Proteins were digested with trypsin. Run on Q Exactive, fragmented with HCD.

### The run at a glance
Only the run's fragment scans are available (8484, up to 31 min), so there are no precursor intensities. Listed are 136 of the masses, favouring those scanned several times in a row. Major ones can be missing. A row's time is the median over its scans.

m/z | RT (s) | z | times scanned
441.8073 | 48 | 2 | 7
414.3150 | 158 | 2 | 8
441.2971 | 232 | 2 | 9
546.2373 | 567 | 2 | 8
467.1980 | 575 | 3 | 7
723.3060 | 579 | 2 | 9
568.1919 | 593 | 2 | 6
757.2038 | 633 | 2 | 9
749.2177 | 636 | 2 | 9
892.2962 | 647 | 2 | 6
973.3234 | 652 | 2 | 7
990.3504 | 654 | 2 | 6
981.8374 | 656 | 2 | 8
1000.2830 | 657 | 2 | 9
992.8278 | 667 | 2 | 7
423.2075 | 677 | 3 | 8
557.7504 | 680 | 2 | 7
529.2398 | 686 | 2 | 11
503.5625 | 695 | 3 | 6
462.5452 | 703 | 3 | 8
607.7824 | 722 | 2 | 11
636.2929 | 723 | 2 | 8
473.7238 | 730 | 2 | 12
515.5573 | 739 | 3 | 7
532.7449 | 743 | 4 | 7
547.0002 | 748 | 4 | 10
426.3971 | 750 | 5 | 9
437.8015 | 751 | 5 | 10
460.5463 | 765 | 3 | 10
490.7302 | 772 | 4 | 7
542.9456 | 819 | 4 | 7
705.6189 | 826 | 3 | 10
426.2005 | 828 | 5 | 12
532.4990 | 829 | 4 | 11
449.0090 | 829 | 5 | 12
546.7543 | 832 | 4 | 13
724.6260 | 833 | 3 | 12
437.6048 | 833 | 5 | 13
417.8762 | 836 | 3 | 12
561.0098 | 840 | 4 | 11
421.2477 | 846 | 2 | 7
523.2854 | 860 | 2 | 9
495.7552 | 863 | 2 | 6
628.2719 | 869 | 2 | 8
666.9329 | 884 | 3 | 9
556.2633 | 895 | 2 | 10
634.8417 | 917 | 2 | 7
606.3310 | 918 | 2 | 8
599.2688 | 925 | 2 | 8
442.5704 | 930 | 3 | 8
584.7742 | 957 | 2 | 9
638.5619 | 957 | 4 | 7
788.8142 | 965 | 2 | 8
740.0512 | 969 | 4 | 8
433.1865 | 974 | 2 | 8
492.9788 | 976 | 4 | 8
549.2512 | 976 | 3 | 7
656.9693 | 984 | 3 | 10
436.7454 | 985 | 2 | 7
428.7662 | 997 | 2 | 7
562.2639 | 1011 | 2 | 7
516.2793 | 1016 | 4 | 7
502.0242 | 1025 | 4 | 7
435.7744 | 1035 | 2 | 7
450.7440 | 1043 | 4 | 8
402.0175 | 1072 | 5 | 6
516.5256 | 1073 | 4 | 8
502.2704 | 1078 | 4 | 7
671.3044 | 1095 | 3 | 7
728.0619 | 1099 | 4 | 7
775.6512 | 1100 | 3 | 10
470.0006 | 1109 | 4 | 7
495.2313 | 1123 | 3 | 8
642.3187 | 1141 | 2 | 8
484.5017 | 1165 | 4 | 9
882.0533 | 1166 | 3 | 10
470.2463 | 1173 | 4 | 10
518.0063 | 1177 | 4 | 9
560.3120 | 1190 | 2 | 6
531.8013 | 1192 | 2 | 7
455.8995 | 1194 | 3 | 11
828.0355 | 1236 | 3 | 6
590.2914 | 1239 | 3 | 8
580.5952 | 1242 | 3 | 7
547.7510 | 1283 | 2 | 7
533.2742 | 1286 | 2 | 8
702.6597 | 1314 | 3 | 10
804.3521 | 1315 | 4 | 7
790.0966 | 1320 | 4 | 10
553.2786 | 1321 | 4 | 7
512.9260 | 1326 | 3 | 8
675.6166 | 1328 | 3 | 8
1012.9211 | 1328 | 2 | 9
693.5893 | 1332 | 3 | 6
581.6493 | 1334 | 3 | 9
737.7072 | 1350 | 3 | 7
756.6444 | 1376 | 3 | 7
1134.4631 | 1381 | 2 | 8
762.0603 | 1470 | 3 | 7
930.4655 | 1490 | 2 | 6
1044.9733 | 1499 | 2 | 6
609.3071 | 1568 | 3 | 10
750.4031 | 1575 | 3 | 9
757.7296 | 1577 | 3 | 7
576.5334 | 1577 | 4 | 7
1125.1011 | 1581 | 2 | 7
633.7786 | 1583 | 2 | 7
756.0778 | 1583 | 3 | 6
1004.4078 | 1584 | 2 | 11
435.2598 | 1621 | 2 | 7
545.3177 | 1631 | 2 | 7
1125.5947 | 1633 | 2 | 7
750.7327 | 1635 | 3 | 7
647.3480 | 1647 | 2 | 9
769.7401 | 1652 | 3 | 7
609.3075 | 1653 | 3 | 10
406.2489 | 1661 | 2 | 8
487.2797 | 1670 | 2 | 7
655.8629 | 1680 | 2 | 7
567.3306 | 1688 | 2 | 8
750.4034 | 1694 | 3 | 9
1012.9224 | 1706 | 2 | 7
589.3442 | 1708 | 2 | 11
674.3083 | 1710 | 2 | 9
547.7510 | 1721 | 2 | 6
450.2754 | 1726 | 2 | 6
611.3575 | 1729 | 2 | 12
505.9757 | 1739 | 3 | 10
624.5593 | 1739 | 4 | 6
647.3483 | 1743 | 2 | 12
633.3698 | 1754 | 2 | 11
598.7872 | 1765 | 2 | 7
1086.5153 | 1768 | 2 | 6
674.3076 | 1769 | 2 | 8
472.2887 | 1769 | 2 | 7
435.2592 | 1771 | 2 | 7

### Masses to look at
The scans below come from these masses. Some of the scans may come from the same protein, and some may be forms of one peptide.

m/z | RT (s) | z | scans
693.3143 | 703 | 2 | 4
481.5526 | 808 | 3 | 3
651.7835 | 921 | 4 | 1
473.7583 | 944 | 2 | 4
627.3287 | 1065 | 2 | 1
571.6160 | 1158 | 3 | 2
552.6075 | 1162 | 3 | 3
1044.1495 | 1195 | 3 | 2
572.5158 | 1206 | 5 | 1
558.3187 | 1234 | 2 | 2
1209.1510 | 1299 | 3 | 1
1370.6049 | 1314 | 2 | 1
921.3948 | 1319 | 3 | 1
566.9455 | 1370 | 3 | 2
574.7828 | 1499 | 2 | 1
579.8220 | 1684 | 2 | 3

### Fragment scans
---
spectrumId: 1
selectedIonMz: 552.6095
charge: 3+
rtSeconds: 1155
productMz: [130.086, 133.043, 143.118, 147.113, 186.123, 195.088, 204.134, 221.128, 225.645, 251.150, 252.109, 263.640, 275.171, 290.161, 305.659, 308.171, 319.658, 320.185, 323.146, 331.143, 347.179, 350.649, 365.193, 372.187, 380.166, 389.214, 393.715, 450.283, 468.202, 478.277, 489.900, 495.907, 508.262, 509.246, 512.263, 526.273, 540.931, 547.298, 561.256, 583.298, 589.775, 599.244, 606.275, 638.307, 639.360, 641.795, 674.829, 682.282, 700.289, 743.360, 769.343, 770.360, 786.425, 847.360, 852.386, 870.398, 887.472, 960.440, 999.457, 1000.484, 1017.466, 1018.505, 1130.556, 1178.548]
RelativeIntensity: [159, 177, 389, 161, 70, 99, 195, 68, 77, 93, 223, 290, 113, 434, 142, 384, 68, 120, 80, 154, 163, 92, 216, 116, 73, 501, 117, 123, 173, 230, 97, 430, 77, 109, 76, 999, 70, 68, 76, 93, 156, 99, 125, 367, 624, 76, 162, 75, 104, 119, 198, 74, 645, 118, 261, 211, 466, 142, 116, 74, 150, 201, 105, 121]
Best hit: GLHGIC(cam)MTFLHNAGK (0.99)
Peak assignments:
  130.086 y1-NH3
  133.043 Imm-C(cam)
  143.118 a2
  147.113 y1
  186.123 y2-H2O
  195.088 internal HG
  204.134 y2
  251.150 internal LH
  252.109 internal HN
  263.640 y5^2+
  275.171 y3
  290.161 b3-H2O
  308.171 b3
  319.658 b6^2+
  320.185 y6^2+
  323.146 internal HNA
  331.143 internal GIC(cam)
  347.179 b4-H2O
  365.193 b4
  372.187 y4-NH3
  380.166 internal MTF
  389.214 y4
  393.715 y7^2+
  450.283 a5
  468.202 internal HGIC(cam)
  478.277 b5
  495.907 y13^3+
  509.246 y5-NH3
  512.263 internal FLHN
  526.273 y5
  589.775 y10^2+
  638.307 b6
  639.360 y6
  674.829 y12^2+
  743.360 y13^2+
  769.343 b7
  786.425 y7
  852.386 b8-H2O
  870.398 b8
  887.472 y8
  999.457 b9-H2O
  1017.466 b9
  1018.505 y9
  1130.556 b10
  1178.548 y10

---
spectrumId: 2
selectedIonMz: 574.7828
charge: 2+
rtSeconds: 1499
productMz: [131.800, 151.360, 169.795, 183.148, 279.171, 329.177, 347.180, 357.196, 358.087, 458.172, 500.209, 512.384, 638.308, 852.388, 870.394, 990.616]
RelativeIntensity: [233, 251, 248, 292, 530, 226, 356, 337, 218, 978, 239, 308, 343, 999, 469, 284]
Against scan 1, this peptide measures about 507.26 Da lighter. The peaks in common include scan 1's b6 and b8. Moved by the same mass: that scan's y7 to 279.171 (y2 here).
Best hit: GLHGIC(cam)MTFL (0.60); alternatively other (0.40)
Peak assignments:
  279.171 y2
  347.180 b4-H2O
  638.308 b6
  852.388 b8-H2O
  870.394 b8

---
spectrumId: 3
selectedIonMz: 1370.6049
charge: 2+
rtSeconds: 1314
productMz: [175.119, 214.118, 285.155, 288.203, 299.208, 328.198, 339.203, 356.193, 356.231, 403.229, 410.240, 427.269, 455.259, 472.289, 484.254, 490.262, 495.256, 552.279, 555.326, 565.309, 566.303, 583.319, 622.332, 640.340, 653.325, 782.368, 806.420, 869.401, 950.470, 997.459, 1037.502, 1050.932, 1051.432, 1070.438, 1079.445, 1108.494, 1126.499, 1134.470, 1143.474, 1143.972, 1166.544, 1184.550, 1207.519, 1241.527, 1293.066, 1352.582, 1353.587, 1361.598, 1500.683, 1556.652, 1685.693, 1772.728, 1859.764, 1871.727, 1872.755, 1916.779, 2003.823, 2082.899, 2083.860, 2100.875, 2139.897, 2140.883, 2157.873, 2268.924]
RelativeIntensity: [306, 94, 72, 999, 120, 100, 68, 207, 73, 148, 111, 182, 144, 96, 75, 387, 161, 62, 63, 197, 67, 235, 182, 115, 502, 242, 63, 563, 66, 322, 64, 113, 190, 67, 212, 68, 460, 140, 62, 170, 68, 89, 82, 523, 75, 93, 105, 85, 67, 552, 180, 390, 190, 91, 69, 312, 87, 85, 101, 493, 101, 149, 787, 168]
Best hit: VGGLGAQGPSGSSEWEDEQSEYSDIR (0.99)
Peak assignments:
  175.119 y1
  214.118 b3
  285.155 internal GGLG
  288.203 y2
  403.229 y3
  427.269 a6
  455.259 b6
  490.262 y4
  555.326 a7
  565.309 b7-H2O
  583.319 b7
  622.332 b8-H2O
  640.340 b8
  653.325 y5
  782.368 y6
  806.420 b10-H2O
  869.401 y7
  950.470 b12-H2O
  997.459 y8
  1037.502 b13-H2O
  1050.932 y18^2+
  1051.432 y18^2+ 13C
  1070.438 y19-H2O^2+
  1079.445 y19^2+
  1108.494 y9-H2O
  1126.499 y9
  1134.470 y20-H2O^2+
  1143.474 y20^2+
  1166.544 b14-H2O
  1184.550 b14
  1241.527 y10
  1361.598 p-H2O^2+
  1556.652 y12
  1685.693 y13
  1772.728 y14
  1859.764 y15
  1916.779 y16
  2003.823 y17
  2100.875 y18
  2157.873 y19
  2268.924 y20-NH3

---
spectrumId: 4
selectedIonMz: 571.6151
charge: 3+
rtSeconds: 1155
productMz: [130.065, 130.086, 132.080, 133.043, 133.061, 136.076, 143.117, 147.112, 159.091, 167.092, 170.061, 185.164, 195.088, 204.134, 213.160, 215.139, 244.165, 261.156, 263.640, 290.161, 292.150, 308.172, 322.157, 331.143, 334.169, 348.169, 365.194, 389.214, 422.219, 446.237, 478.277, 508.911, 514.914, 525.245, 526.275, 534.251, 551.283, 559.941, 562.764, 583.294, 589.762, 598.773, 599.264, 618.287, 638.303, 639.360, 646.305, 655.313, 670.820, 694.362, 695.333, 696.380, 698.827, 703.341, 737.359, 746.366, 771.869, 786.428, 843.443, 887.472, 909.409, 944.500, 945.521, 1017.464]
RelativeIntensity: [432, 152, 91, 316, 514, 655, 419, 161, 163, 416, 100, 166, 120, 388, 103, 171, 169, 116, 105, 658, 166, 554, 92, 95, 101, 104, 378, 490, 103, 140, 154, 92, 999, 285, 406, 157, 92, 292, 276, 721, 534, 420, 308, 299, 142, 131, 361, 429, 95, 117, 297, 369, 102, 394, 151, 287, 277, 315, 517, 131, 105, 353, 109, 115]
Compared with scan 1, this peptide measures about 57.02 Da heavier. Shared peaks include scan 1's b3, b4, b5, b6, b9, y1, y2 and y4. Moved by the same mass, divided by the ion's charge: that scan's y5 to 583.294, y5^2+ to 292.150, y6 to 696.380, y7 to 843.443, y8 to 944.500.
Best hit: GLHGIC(cam)MTFLH(cam)NAGK (0.65); alternatively other (0.35)
Peak assignments:
  130.086 y1-NH3
  133.043 Imm-C(cam)
  143.117 a2
  147.112 y1
  167.092 internal HG-CO
  195.088 internal HG
  204.134 y2
  290.161 b3-H2O
  292.150 y5^2+
  308.172 b3
  331.143 internal GIC(cam)
  365.194 b4
  389.214 y4
  478.277 b5
  514.914 y13^3+
  583.294 y5
  618.287 y10^2+
  638.303 b6
  696.380 y6
  703.341 y12^2+
  771.869 y13^2+
  843.443 y7
  944.500 y8
  1017.464 b9

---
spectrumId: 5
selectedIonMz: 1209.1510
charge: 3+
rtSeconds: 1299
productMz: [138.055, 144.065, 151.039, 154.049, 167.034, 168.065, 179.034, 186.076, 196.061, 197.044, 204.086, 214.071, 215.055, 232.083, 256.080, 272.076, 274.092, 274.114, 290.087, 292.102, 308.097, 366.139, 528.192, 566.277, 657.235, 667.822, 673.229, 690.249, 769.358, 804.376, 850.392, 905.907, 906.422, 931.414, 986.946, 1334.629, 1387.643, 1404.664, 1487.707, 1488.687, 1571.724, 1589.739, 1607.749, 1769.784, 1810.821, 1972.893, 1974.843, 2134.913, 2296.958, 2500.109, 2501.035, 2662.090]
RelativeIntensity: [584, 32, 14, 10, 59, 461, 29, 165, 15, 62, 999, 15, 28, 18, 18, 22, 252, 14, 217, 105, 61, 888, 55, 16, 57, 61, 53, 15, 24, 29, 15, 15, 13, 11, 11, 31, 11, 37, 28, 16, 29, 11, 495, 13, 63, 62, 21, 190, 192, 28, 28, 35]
Best hit: none found

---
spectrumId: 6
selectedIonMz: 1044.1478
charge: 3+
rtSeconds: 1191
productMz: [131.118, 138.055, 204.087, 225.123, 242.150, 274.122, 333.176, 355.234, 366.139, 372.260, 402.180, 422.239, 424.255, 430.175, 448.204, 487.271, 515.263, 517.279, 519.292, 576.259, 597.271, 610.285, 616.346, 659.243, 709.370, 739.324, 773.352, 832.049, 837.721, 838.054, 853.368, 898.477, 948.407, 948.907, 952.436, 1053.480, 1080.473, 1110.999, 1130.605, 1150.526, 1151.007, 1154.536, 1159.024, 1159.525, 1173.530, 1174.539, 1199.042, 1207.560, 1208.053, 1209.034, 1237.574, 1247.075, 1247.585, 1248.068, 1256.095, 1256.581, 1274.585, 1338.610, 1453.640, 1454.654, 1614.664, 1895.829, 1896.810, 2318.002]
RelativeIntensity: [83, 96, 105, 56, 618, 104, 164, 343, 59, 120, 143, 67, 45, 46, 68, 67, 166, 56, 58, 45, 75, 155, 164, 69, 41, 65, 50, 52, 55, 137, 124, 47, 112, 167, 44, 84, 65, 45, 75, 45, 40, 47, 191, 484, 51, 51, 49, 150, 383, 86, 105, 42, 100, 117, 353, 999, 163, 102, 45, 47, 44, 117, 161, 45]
Best hit: (+26)-EQFC(cam)PPPPQIPNAQNMTTTVNYQDGEK (0.35); alternatively other (0.65)
Peak assignments:
  333.176 y3
  448.204 y4
  576.259 y5
  739.324 y6
  853.368 y7
  952.436 y8
  1053.480 y9
  1154.536 y10
  1237.574 y11-H2O

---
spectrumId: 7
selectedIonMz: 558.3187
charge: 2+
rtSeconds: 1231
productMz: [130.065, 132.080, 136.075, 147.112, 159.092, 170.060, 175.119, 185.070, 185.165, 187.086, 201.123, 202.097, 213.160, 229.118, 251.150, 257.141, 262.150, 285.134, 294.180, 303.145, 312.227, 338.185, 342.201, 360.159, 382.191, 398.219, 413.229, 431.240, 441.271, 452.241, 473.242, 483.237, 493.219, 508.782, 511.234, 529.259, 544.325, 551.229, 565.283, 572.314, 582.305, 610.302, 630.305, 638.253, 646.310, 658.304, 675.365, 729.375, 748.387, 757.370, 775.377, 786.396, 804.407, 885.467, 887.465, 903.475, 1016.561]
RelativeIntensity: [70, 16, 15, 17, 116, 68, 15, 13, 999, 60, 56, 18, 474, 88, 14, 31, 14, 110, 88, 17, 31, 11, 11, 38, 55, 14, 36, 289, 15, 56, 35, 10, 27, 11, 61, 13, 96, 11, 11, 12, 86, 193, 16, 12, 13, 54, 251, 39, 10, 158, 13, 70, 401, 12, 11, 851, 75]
Best hit: VIVEMIHFK (0.99)
Peak assignments:
  147.112 y1
  185.165 a2
  201.123 internal VE-CO
  213.160 b2
  229.118 internal VE
  251.150 internal IH
  257.141 internal HF-CO
  285.134 internal HF
  294.180 y2
  312.227 b3
  338.185 y5^2+
  342.201 internal IVE
  360.159 internal VEM
  382.191 internal MIH
  398.219 internal IHF
  413.229 y3-H2O
  431.240 y3
  441.271 b4
  452.241 y7^2+
  473.242 internal IVEM
  508.782 y8^2+
  511.234 internal EMIH
  529.259 internal MIHF
  544.325 y4
  572.314 b5
  675.365 y5
  786.396 y6-H2O
  804.407 y6
  885.467 y7-H2O
  903.475 y7
  1016.561 y8

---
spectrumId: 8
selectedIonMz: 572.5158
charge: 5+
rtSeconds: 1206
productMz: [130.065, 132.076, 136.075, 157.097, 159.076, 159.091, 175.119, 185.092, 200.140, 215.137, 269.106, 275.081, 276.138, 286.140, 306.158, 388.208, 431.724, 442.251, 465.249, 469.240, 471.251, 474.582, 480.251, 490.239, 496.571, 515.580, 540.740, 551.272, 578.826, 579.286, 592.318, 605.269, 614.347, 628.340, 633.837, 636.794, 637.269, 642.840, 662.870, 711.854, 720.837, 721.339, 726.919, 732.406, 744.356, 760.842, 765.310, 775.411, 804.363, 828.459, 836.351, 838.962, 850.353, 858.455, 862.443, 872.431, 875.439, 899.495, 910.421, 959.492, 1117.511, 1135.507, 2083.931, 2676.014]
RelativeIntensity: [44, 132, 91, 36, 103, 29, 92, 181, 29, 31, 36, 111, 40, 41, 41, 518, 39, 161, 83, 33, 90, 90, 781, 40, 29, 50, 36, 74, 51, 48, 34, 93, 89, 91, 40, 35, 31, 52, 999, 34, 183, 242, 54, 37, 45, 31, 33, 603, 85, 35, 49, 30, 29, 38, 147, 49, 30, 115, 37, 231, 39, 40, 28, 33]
Best hit: KGNNHLGYSLVTHIPAGARDIQIVER (0.90)
Peak assignments:
  136.075 Imm-Y
  175.119 y1
  276.138 b5^2+
  442.251 y12^3+
  474.582 b13^3+
  551.272 b5
  578.826 y10^2+
  592.318 b11^2+
  614.347 y11^2+
  633.837 b12-H2O^2+
  642.840 b12^2+
  662.870 y12^2+
  732.406 y20^3+

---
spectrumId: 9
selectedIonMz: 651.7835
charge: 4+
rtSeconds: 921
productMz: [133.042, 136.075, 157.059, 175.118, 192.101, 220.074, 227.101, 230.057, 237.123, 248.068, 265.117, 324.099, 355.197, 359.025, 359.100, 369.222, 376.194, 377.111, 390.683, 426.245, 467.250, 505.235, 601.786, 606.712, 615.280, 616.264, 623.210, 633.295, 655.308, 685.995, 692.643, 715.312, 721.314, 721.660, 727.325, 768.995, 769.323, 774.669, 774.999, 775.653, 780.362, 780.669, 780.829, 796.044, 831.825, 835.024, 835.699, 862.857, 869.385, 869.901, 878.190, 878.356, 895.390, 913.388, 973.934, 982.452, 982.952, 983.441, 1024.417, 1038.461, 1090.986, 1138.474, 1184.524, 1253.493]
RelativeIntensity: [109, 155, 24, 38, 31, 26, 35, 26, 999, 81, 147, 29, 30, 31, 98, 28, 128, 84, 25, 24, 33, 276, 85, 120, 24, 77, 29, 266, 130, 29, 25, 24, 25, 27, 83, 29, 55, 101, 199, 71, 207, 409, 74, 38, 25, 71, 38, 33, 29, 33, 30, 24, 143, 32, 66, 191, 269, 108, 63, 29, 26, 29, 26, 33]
Best hit: no confident match

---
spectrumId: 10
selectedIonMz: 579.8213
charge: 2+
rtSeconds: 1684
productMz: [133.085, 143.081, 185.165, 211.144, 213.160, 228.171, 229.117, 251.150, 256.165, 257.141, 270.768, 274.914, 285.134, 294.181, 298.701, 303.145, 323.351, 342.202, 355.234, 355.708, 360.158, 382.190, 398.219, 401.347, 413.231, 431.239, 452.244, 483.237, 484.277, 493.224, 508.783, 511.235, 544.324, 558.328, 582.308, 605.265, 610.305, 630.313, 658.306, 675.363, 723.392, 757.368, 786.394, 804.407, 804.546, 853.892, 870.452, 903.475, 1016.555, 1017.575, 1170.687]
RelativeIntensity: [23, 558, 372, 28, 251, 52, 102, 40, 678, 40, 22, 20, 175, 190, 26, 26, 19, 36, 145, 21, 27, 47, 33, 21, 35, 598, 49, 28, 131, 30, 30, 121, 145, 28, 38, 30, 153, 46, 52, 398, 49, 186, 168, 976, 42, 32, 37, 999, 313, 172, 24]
Against scan 7, the neutral mass is about 43.01 Da heavier. Recurring here: that scan's y3, y4, y5, y6, y7, y7^2+, y8 and y8^2+. Shifted by that mass: that scan's b2 to 256.165, b3 to 355.234, b4 to 484.277.
Best hit: (carb)-VIVEMIHFK (0.90)
Peak assignments:
  143.081 b1
  185.165 internal IV-CO
  213.160 internal IV
  228.171 a2
  229.117 internal VE
  251.150 internal IH
  256.165 b2
  257.141 internal HF-CO
  285.134 internal HF
  294.181 y2
  342.202 internal IVE
  355.234 b3
  360.158 internal VEM
  382.190 internal MIH
  398.219 internal IHF
  413.231 y3-H2O
  431.239 y3
  452.244 y7^2+
  484.277 b4
  508.783 y8^2+
  511.235 internal EMIH
  544.324 y4
  675.363 y5
  786.394 y6-H2O
  804.407 y6
  903.475 y7
  1016.555 y8

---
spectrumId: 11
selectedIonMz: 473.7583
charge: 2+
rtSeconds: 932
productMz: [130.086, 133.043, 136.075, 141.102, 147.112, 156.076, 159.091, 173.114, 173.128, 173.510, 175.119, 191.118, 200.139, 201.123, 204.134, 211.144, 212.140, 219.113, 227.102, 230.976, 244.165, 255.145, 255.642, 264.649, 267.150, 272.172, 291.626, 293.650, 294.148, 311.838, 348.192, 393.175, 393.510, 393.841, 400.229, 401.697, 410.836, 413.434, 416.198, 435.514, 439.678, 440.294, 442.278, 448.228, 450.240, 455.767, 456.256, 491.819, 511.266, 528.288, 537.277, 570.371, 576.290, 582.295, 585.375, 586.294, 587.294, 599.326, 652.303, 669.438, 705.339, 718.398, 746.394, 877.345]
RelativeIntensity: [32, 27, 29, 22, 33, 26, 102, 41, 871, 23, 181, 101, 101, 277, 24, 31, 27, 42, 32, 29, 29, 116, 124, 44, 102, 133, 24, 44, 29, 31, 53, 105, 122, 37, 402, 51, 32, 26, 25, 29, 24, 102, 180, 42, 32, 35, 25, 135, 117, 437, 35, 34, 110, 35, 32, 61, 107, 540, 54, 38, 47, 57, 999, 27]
Best hit: SIFAQGAPR (0.99)
From: ADAMTS-like protein 2 (Adamtsl2, Q7TSK7)
Peak assignments:
  173.128 a2
  175.119 y1
  191.118 internal FA-CO
  201.123 b2
  219.113 internal FA
  255.145 y2-NH3
  264.649 y5^2+
  272.172 y2
  348.192 b3
  400.229 y4
  511.266 y5-NH3
  528.288 y5
  582.295 y6-NH3
  586.294 b6-H2O
  599.326 y6
  746.394 y7

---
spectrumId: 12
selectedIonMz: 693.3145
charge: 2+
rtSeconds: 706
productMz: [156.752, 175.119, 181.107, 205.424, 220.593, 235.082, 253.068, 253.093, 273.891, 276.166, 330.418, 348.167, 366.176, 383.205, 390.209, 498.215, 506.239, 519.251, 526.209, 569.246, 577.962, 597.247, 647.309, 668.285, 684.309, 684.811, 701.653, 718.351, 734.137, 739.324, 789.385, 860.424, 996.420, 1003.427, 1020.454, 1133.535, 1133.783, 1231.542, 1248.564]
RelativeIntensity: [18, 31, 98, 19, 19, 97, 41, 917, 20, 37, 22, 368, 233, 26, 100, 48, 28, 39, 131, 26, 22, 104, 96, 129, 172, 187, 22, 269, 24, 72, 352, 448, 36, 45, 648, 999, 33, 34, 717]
Best hit: HDLC(cam)AAAQENTR (0.99)
Peak assignments:
  175.119 y1
  235.082 b2-H2O
  253.093 b2
  276.166 y2
  348.167 b3-H2O
  366.176 b3
  390.209 y3
  498.215 a4
  519.251 y4
  526.209 b4
  569.246 a5
  597.247 b5
  647.309 y5
  668.285 b6
  684.309 p-H2O^2+
  684.811 p-NH3^2+
  718.351 y6
  739.324 b7
  789.385 y7
  860.424 y8
  996.420 b9
  1003.427 y9-NH3
  1020.454 y9
  1133.535 y10
  1231.542 y11-NH3
  1248.564 y11

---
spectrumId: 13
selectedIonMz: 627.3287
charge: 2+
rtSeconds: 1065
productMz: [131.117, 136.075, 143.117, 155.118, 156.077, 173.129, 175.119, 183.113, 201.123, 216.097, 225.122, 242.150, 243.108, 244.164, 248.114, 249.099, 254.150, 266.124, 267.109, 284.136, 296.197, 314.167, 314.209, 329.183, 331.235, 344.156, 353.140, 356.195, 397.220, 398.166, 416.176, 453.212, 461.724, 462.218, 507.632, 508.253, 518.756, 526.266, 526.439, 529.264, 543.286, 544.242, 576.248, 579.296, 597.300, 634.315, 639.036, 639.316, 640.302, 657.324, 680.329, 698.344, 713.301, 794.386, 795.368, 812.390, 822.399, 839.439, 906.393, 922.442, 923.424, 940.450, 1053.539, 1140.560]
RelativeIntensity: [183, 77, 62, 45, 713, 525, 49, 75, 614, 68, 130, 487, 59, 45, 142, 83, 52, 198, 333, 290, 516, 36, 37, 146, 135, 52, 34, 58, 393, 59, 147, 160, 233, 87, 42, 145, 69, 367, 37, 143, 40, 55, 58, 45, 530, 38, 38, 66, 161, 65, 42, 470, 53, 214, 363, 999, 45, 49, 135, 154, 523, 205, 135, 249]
Best hit: LSLQNTAEIQH (0.99)
Peak assignments:
  156.077 y1
  173.129 a2
  183.113 b2-H2O
  201.123 b2
  216.097 internal NT
  242.150 internal LQ
  243.108 internal QN
  266.124 y2-H2O
  267.109 y2-NH3
  284.136 y2
  296.197 b3-H2O
  314.209 b3
  329.183 internal SLQ
  344.156 internal QNT
  356.195 internal LQN
  397.220 y3
  416.176 internal NTAE
  461.724 y8-H2O^2+
  462.218 y8-NH3^2+
  508.253 y4-H2O
  518.756 y9-NH3^2+
  526.266 y4
  597.300 y5
  698.344 y6
  794.386 y7-H2O
  795.368 y7-NH3
  812.390 y7
  922.442 y8-H2O
  923.424 y8-NH3
  940.450 y8
  1053.539 y9
  1140.560 y10

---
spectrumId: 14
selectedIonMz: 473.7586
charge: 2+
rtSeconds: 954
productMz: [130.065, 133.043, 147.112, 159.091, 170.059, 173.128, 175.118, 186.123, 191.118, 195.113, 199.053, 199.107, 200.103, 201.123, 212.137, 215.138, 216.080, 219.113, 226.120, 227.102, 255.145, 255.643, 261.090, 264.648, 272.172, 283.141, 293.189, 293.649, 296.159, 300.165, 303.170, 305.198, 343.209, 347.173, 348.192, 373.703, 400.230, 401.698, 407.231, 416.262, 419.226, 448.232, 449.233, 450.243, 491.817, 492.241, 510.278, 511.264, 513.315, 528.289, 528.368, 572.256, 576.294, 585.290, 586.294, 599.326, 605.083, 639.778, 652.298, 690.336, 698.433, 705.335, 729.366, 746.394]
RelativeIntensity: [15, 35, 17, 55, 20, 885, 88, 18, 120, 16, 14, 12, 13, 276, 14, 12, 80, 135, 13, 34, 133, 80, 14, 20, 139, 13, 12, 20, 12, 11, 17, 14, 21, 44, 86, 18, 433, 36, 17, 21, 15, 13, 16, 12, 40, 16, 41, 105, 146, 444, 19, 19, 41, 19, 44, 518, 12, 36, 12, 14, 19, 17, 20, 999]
Same precursor as scan 11 and at about the same time. The peaks in common include that scan's b3, y1, y2, y4, y5, y5^2+, y6 and y7.
Best hit: SIFAQGAPR (0.99)
From: ADAMTS-like protein 2 (Adamtsl2, Q7TSK7)
Peak assignments:
  173.128 a2
  175.118 y1
  191.118 internal FA-CO
  200.103 internal AQ
  201.123 b2
  219.113 internal FA
  226.120 internal GAP
  255.145 y2-NH3
  264.648 y5^2+
  272.172 y2
  300.165 y6^2+
  343.209 y3
  347.173 internal FAQ
  348.192 b3
  373.703 y7^2+
  400.230 y4
  419.226 b4
  511.264 y5-NH3
  528.289 y5
  586.294 b6-H2O
  599.326 y6
  729.366 y7-NH3
  746.394 y7

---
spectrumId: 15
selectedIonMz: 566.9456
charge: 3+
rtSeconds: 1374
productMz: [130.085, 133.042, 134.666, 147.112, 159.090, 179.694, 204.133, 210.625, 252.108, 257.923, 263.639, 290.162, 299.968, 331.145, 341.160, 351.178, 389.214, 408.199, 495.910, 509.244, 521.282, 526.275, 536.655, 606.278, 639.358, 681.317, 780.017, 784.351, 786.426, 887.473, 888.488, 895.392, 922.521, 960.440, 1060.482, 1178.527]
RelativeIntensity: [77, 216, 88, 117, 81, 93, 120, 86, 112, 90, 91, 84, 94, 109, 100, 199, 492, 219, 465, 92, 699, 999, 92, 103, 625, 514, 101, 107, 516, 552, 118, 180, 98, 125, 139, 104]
Against scan 1, this peptide measures about 43.01 Da heavier. The peaks in common include that scan's y2, y4, y5, y5^2+, y6, y7, y8 and y13^3+. Moved by the same mass, divided by the ion's charge: scan 1's b3 to 351.178, b4 to 408.199, b5 to 521.282, b6 to 681.317, b6^2+ to 341.160.
Best hit: (carb)-GLHGIC(cam)MTFLHNAGK (0.90)
Peak assignments:
  130.085 y1-NH3
  133.042 Imm-C(cam)
  147.112 y1
  204.133 y2
  252.108 internal HN
  263.639 y5^2+
  331.145 internal GIC(cam)
  341.160 b6^2+
  351.178 b3
  389.214 y4
  408.199 b4
  495.910 y13^3+
  509.244 y5-NH3
  521.282 b5
  526.275 y5
  639.358 y6
  681.317 b6
  786.426 y7
  887.473 y8
  895.392 b8-H2O
  1060.482 b9

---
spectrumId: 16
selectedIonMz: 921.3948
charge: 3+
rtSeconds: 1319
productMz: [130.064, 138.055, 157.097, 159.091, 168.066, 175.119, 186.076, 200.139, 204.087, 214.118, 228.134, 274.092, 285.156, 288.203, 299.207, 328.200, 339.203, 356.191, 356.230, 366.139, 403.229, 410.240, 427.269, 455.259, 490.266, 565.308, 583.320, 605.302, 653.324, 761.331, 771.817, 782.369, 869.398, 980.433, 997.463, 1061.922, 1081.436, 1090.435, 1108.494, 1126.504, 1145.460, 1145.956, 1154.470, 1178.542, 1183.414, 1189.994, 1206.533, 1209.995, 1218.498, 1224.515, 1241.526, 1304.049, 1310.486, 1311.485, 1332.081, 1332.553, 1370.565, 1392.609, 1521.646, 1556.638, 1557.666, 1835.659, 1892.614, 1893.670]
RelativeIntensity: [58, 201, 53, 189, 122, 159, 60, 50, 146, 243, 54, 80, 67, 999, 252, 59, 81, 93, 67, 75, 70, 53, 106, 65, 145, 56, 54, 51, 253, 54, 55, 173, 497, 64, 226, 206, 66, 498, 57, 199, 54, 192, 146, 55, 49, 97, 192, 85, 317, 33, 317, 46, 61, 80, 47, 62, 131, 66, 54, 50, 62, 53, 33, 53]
Compared with scan 3, the neutral mass is about 21.97 Da heavier. Shared peaks include scan 3's y4, y5, y6, y7, y8, y9, y10 and y12. Shifted by that mass, divided by the ion's charge: that scan's b14 to 1206.533, y18^2+ to 1061.922, y19^2+ to 1090.435, y20^2+ to 1154.470.
Best hit: VGGLGAQGPSGSSEWEDEQSEYSDIR with a sodium ion in place of a proton (+21.982 Da) (unlocalised) (0.90)
Peak assignments:
  157.097 b2
  159.091 Imm-W
  175.119 y1
  214.118 b3
  228.134 internal GGL
  285.156 internal GGLG
  288.203 y2
  403.229 y3
  427.269 a6
  455.259 b6
  490.266 y4
  565.308 b7-H2O
  583.320 b7
  653.324 y5
  782.369 y6
  869.398 y7
  980.433 y8-NH3
  997.463 y8
  1061.922 y18^2+
  1081.436 y19-H2O^2+
  1090.435 y19^2+
  1108.494 y9-H2O
  1126.504 y9
  1145.460 y20-H2O^2+
  1145.956 y20-NH3^2+
  1154.470 y20^2+
  1178.542 a14
  1189.994 y21^2+
  1206.533 b14
  1209.995 y22-NH3^2+
  1218.498 y22^2+
  1224.515 y10-NH3
  1241.526 y10
  1370.565 y11
  1392.609 b15
  1521.646 b16
  1556.638 y12

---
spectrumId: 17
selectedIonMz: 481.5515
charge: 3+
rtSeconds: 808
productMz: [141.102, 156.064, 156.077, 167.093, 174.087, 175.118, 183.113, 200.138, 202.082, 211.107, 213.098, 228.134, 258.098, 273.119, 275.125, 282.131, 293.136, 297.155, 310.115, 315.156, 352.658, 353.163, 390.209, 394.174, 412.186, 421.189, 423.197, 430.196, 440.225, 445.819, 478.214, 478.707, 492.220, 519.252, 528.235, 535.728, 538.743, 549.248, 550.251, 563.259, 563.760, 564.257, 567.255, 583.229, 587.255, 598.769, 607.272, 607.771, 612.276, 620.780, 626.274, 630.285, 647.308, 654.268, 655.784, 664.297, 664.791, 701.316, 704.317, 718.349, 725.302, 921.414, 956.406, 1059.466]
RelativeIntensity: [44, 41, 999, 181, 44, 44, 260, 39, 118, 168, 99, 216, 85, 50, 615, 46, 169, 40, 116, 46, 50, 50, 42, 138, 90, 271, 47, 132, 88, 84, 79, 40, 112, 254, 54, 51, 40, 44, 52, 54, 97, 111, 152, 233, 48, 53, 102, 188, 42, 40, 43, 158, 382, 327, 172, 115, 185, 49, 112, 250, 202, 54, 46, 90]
Best hit: (cam)-HDLC(cam)AAAQENTR (0.35); alternatively H(cam)DLC(cam)AAAQENTR (0.30); alternatively HD(cam)LC(cam)AAAQENTR (0.10); alternatively other (0.25)
Localization is not certain.
Peak assignments (top candidate):
  167.093 a1
  175.118 y1
  310.115 b2
  315.156 y5-H2O^2+
  390.209 y3
  423.197 b3
  519.252 y4
  583.229 b4
  626.274 a5
  630.285 y5-NH3
  647.308 y5
  654.268 b5
  701.316 y6-NH3
  718.349 y6
  725.302 b6

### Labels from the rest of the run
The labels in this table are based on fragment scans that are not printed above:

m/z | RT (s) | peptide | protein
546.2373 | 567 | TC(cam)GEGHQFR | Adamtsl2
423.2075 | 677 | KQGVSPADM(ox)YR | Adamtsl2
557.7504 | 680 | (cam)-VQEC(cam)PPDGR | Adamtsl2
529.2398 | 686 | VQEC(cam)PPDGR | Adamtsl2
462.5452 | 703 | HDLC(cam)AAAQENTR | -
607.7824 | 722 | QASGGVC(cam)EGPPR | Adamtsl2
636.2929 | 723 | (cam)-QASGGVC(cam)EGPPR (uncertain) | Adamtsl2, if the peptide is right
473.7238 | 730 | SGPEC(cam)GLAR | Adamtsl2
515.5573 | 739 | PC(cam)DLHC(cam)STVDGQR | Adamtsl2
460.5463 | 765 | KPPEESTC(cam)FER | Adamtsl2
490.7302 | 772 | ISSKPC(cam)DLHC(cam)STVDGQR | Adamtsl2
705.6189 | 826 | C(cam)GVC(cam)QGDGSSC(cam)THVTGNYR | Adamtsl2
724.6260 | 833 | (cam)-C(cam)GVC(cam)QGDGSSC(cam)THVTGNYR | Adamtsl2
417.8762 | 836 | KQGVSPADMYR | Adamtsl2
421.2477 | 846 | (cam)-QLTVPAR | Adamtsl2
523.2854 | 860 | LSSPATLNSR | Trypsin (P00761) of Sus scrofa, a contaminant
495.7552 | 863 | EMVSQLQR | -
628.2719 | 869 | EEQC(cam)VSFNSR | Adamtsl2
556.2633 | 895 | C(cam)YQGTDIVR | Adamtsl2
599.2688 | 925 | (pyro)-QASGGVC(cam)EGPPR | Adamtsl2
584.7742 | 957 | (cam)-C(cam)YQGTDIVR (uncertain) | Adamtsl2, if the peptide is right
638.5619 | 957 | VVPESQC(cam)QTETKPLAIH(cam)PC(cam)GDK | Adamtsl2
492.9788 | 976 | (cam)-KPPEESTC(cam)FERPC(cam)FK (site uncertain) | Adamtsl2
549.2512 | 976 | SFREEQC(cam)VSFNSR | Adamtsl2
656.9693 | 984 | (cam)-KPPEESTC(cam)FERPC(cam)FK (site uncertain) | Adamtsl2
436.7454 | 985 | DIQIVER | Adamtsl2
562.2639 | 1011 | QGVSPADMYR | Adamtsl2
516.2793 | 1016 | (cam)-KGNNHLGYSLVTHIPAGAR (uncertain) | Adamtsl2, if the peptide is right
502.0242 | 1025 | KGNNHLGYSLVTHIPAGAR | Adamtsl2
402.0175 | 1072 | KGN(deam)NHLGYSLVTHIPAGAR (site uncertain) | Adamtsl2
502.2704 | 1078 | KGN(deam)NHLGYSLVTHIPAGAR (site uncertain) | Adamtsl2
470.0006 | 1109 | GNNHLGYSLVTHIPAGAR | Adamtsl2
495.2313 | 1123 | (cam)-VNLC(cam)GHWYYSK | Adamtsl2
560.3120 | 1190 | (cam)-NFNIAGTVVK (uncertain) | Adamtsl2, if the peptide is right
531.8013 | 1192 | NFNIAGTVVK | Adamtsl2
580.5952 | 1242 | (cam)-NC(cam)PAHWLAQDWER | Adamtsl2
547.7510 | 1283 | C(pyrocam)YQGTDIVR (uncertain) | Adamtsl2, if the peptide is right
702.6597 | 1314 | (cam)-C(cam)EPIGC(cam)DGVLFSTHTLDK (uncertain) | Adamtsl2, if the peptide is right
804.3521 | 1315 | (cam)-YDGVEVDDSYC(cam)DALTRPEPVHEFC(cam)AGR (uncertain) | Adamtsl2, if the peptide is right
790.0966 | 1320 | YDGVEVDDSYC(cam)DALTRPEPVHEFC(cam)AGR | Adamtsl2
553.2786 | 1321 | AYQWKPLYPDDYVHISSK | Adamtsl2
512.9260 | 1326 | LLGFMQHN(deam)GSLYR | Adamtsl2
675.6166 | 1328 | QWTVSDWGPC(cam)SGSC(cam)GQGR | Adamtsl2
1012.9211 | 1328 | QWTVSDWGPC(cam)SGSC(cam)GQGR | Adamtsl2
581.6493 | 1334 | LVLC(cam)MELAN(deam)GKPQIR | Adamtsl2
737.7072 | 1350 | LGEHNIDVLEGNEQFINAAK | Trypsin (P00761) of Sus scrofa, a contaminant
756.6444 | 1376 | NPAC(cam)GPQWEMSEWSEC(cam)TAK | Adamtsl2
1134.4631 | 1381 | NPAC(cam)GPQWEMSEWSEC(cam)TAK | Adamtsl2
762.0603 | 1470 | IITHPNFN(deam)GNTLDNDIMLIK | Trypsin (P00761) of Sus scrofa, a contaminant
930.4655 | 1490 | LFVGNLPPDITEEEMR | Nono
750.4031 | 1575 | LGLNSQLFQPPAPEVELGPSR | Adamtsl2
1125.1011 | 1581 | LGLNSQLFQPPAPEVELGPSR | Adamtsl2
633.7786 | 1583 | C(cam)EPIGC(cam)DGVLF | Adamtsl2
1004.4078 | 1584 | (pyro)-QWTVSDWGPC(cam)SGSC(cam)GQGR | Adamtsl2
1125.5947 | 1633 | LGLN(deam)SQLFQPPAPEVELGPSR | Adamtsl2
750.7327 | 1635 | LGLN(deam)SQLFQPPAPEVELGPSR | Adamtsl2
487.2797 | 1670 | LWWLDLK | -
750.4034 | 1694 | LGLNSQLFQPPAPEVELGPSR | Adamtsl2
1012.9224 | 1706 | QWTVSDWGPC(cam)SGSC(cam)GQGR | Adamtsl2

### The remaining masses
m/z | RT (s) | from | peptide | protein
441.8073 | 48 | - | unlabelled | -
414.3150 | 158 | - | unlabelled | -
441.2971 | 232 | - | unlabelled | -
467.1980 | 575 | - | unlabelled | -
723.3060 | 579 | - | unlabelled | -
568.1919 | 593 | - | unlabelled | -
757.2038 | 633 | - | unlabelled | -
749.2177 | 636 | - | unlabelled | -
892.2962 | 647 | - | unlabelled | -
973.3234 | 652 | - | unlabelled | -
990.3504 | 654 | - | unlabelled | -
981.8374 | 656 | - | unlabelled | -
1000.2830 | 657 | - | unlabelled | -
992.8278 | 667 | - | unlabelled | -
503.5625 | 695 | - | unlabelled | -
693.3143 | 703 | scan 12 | HDLC(cam)AAAQENTR | -
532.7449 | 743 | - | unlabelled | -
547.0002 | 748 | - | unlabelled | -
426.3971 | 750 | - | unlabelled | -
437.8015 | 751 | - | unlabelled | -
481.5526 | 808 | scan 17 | (cam)-HDLC(cam)AAAQENTR (only a guess) | -
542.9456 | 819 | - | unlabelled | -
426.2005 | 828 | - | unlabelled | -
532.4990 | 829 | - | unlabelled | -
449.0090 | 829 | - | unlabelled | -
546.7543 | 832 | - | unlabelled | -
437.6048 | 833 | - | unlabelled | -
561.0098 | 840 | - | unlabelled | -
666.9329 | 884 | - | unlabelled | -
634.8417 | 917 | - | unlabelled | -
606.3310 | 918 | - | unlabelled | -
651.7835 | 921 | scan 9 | unlabelled | -
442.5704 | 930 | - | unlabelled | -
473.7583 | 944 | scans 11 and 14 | SIFAQGAPR | Adamtsl2
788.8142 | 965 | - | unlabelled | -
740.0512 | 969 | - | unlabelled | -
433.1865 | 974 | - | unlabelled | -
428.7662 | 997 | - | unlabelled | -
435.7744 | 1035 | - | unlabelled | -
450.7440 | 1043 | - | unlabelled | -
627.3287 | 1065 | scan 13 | LSLQNTAEIQH | -
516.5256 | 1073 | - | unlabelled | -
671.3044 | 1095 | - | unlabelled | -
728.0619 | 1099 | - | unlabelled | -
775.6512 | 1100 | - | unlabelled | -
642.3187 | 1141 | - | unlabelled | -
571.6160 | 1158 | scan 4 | GLHGIC(cam)MTFLH(cam)NAGK (uncertain) | -
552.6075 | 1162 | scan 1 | GLHGIC(cam)MTFLHNAGK | -
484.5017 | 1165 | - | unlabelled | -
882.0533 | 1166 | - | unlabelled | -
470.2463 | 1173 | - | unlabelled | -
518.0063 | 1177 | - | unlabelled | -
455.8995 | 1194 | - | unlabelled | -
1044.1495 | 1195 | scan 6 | (+26)-EQFC(cam)PPPPQIPNAQNMTTTVNYQDGEK (only a guess) | -
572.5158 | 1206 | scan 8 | KGNNHLGYSLVTHIPAGARDIQIVER | -
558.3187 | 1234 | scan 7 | VIVEMIHFK | -
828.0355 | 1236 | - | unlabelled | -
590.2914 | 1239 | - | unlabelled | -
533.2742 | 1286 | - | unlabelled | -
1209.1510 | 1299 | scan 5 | unlabelled | -
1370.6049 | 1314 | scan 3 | VGGLGAQGPSGSSEWEDEQSEYSDIR | -
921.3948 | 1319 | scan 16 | VGGLGAQGPSGSSEWEDEQSEYSDIR with a sodium ion in place of a proton (+21.982 Da) (unlocalised) | -
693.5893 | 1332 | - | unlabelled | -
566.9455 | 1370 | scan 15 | (carb)-GLHGIC(cam)MTFLHNAGK | -
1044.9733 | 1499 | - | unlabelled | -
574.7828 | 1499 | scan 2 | GLHGIC(cam)MTFL (uncertain) | -
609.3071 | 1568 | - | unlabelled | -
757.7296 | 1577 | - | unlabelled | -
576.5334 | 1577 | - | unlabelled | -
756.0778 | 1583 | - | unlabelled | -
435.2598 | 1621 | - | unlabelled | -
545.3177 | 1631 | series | probably a PEG-type polymer or detergent, in a series with steps of C2H4O | -
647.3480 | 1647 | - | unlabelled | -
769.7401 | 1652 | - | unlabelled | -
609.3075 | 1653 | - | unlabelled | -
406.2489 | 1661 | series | probably a PEG-type polymer or detergent, in a series with steps of C2H4O | -
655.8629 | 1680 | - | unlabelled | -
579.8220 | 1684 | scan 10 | (carb)-VIVEMIHFK | -
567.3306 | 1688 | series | probably a PEG-type polymer or detergent, in a series with steps of C2H4O | -
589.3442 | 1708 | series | probably a PEG-type polymer or detergent, in a series with steps of C2H4O | -
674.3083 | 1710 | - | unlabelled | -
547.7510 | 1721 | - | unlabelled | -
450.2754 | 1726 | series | probably a PEG-type polymer or detergent, in a series with steps of C2H4O | -
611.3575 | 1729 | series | probably a PEG-type polymer or detergent, in a series with steps of C2H4O | -
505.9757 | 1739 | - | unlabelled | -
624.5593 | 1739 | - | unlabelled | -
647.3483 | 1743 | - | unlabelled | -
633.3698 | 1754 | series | probably a PEG-type polymer or detergent, in a series with steps of C2H4O | -
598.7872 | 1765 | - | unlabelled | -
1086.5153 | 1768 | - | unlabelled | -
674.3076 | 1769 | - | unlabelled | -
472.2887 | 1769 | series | probably a PEG-type polymer or detergent, in a series with steps of C2H4O | -
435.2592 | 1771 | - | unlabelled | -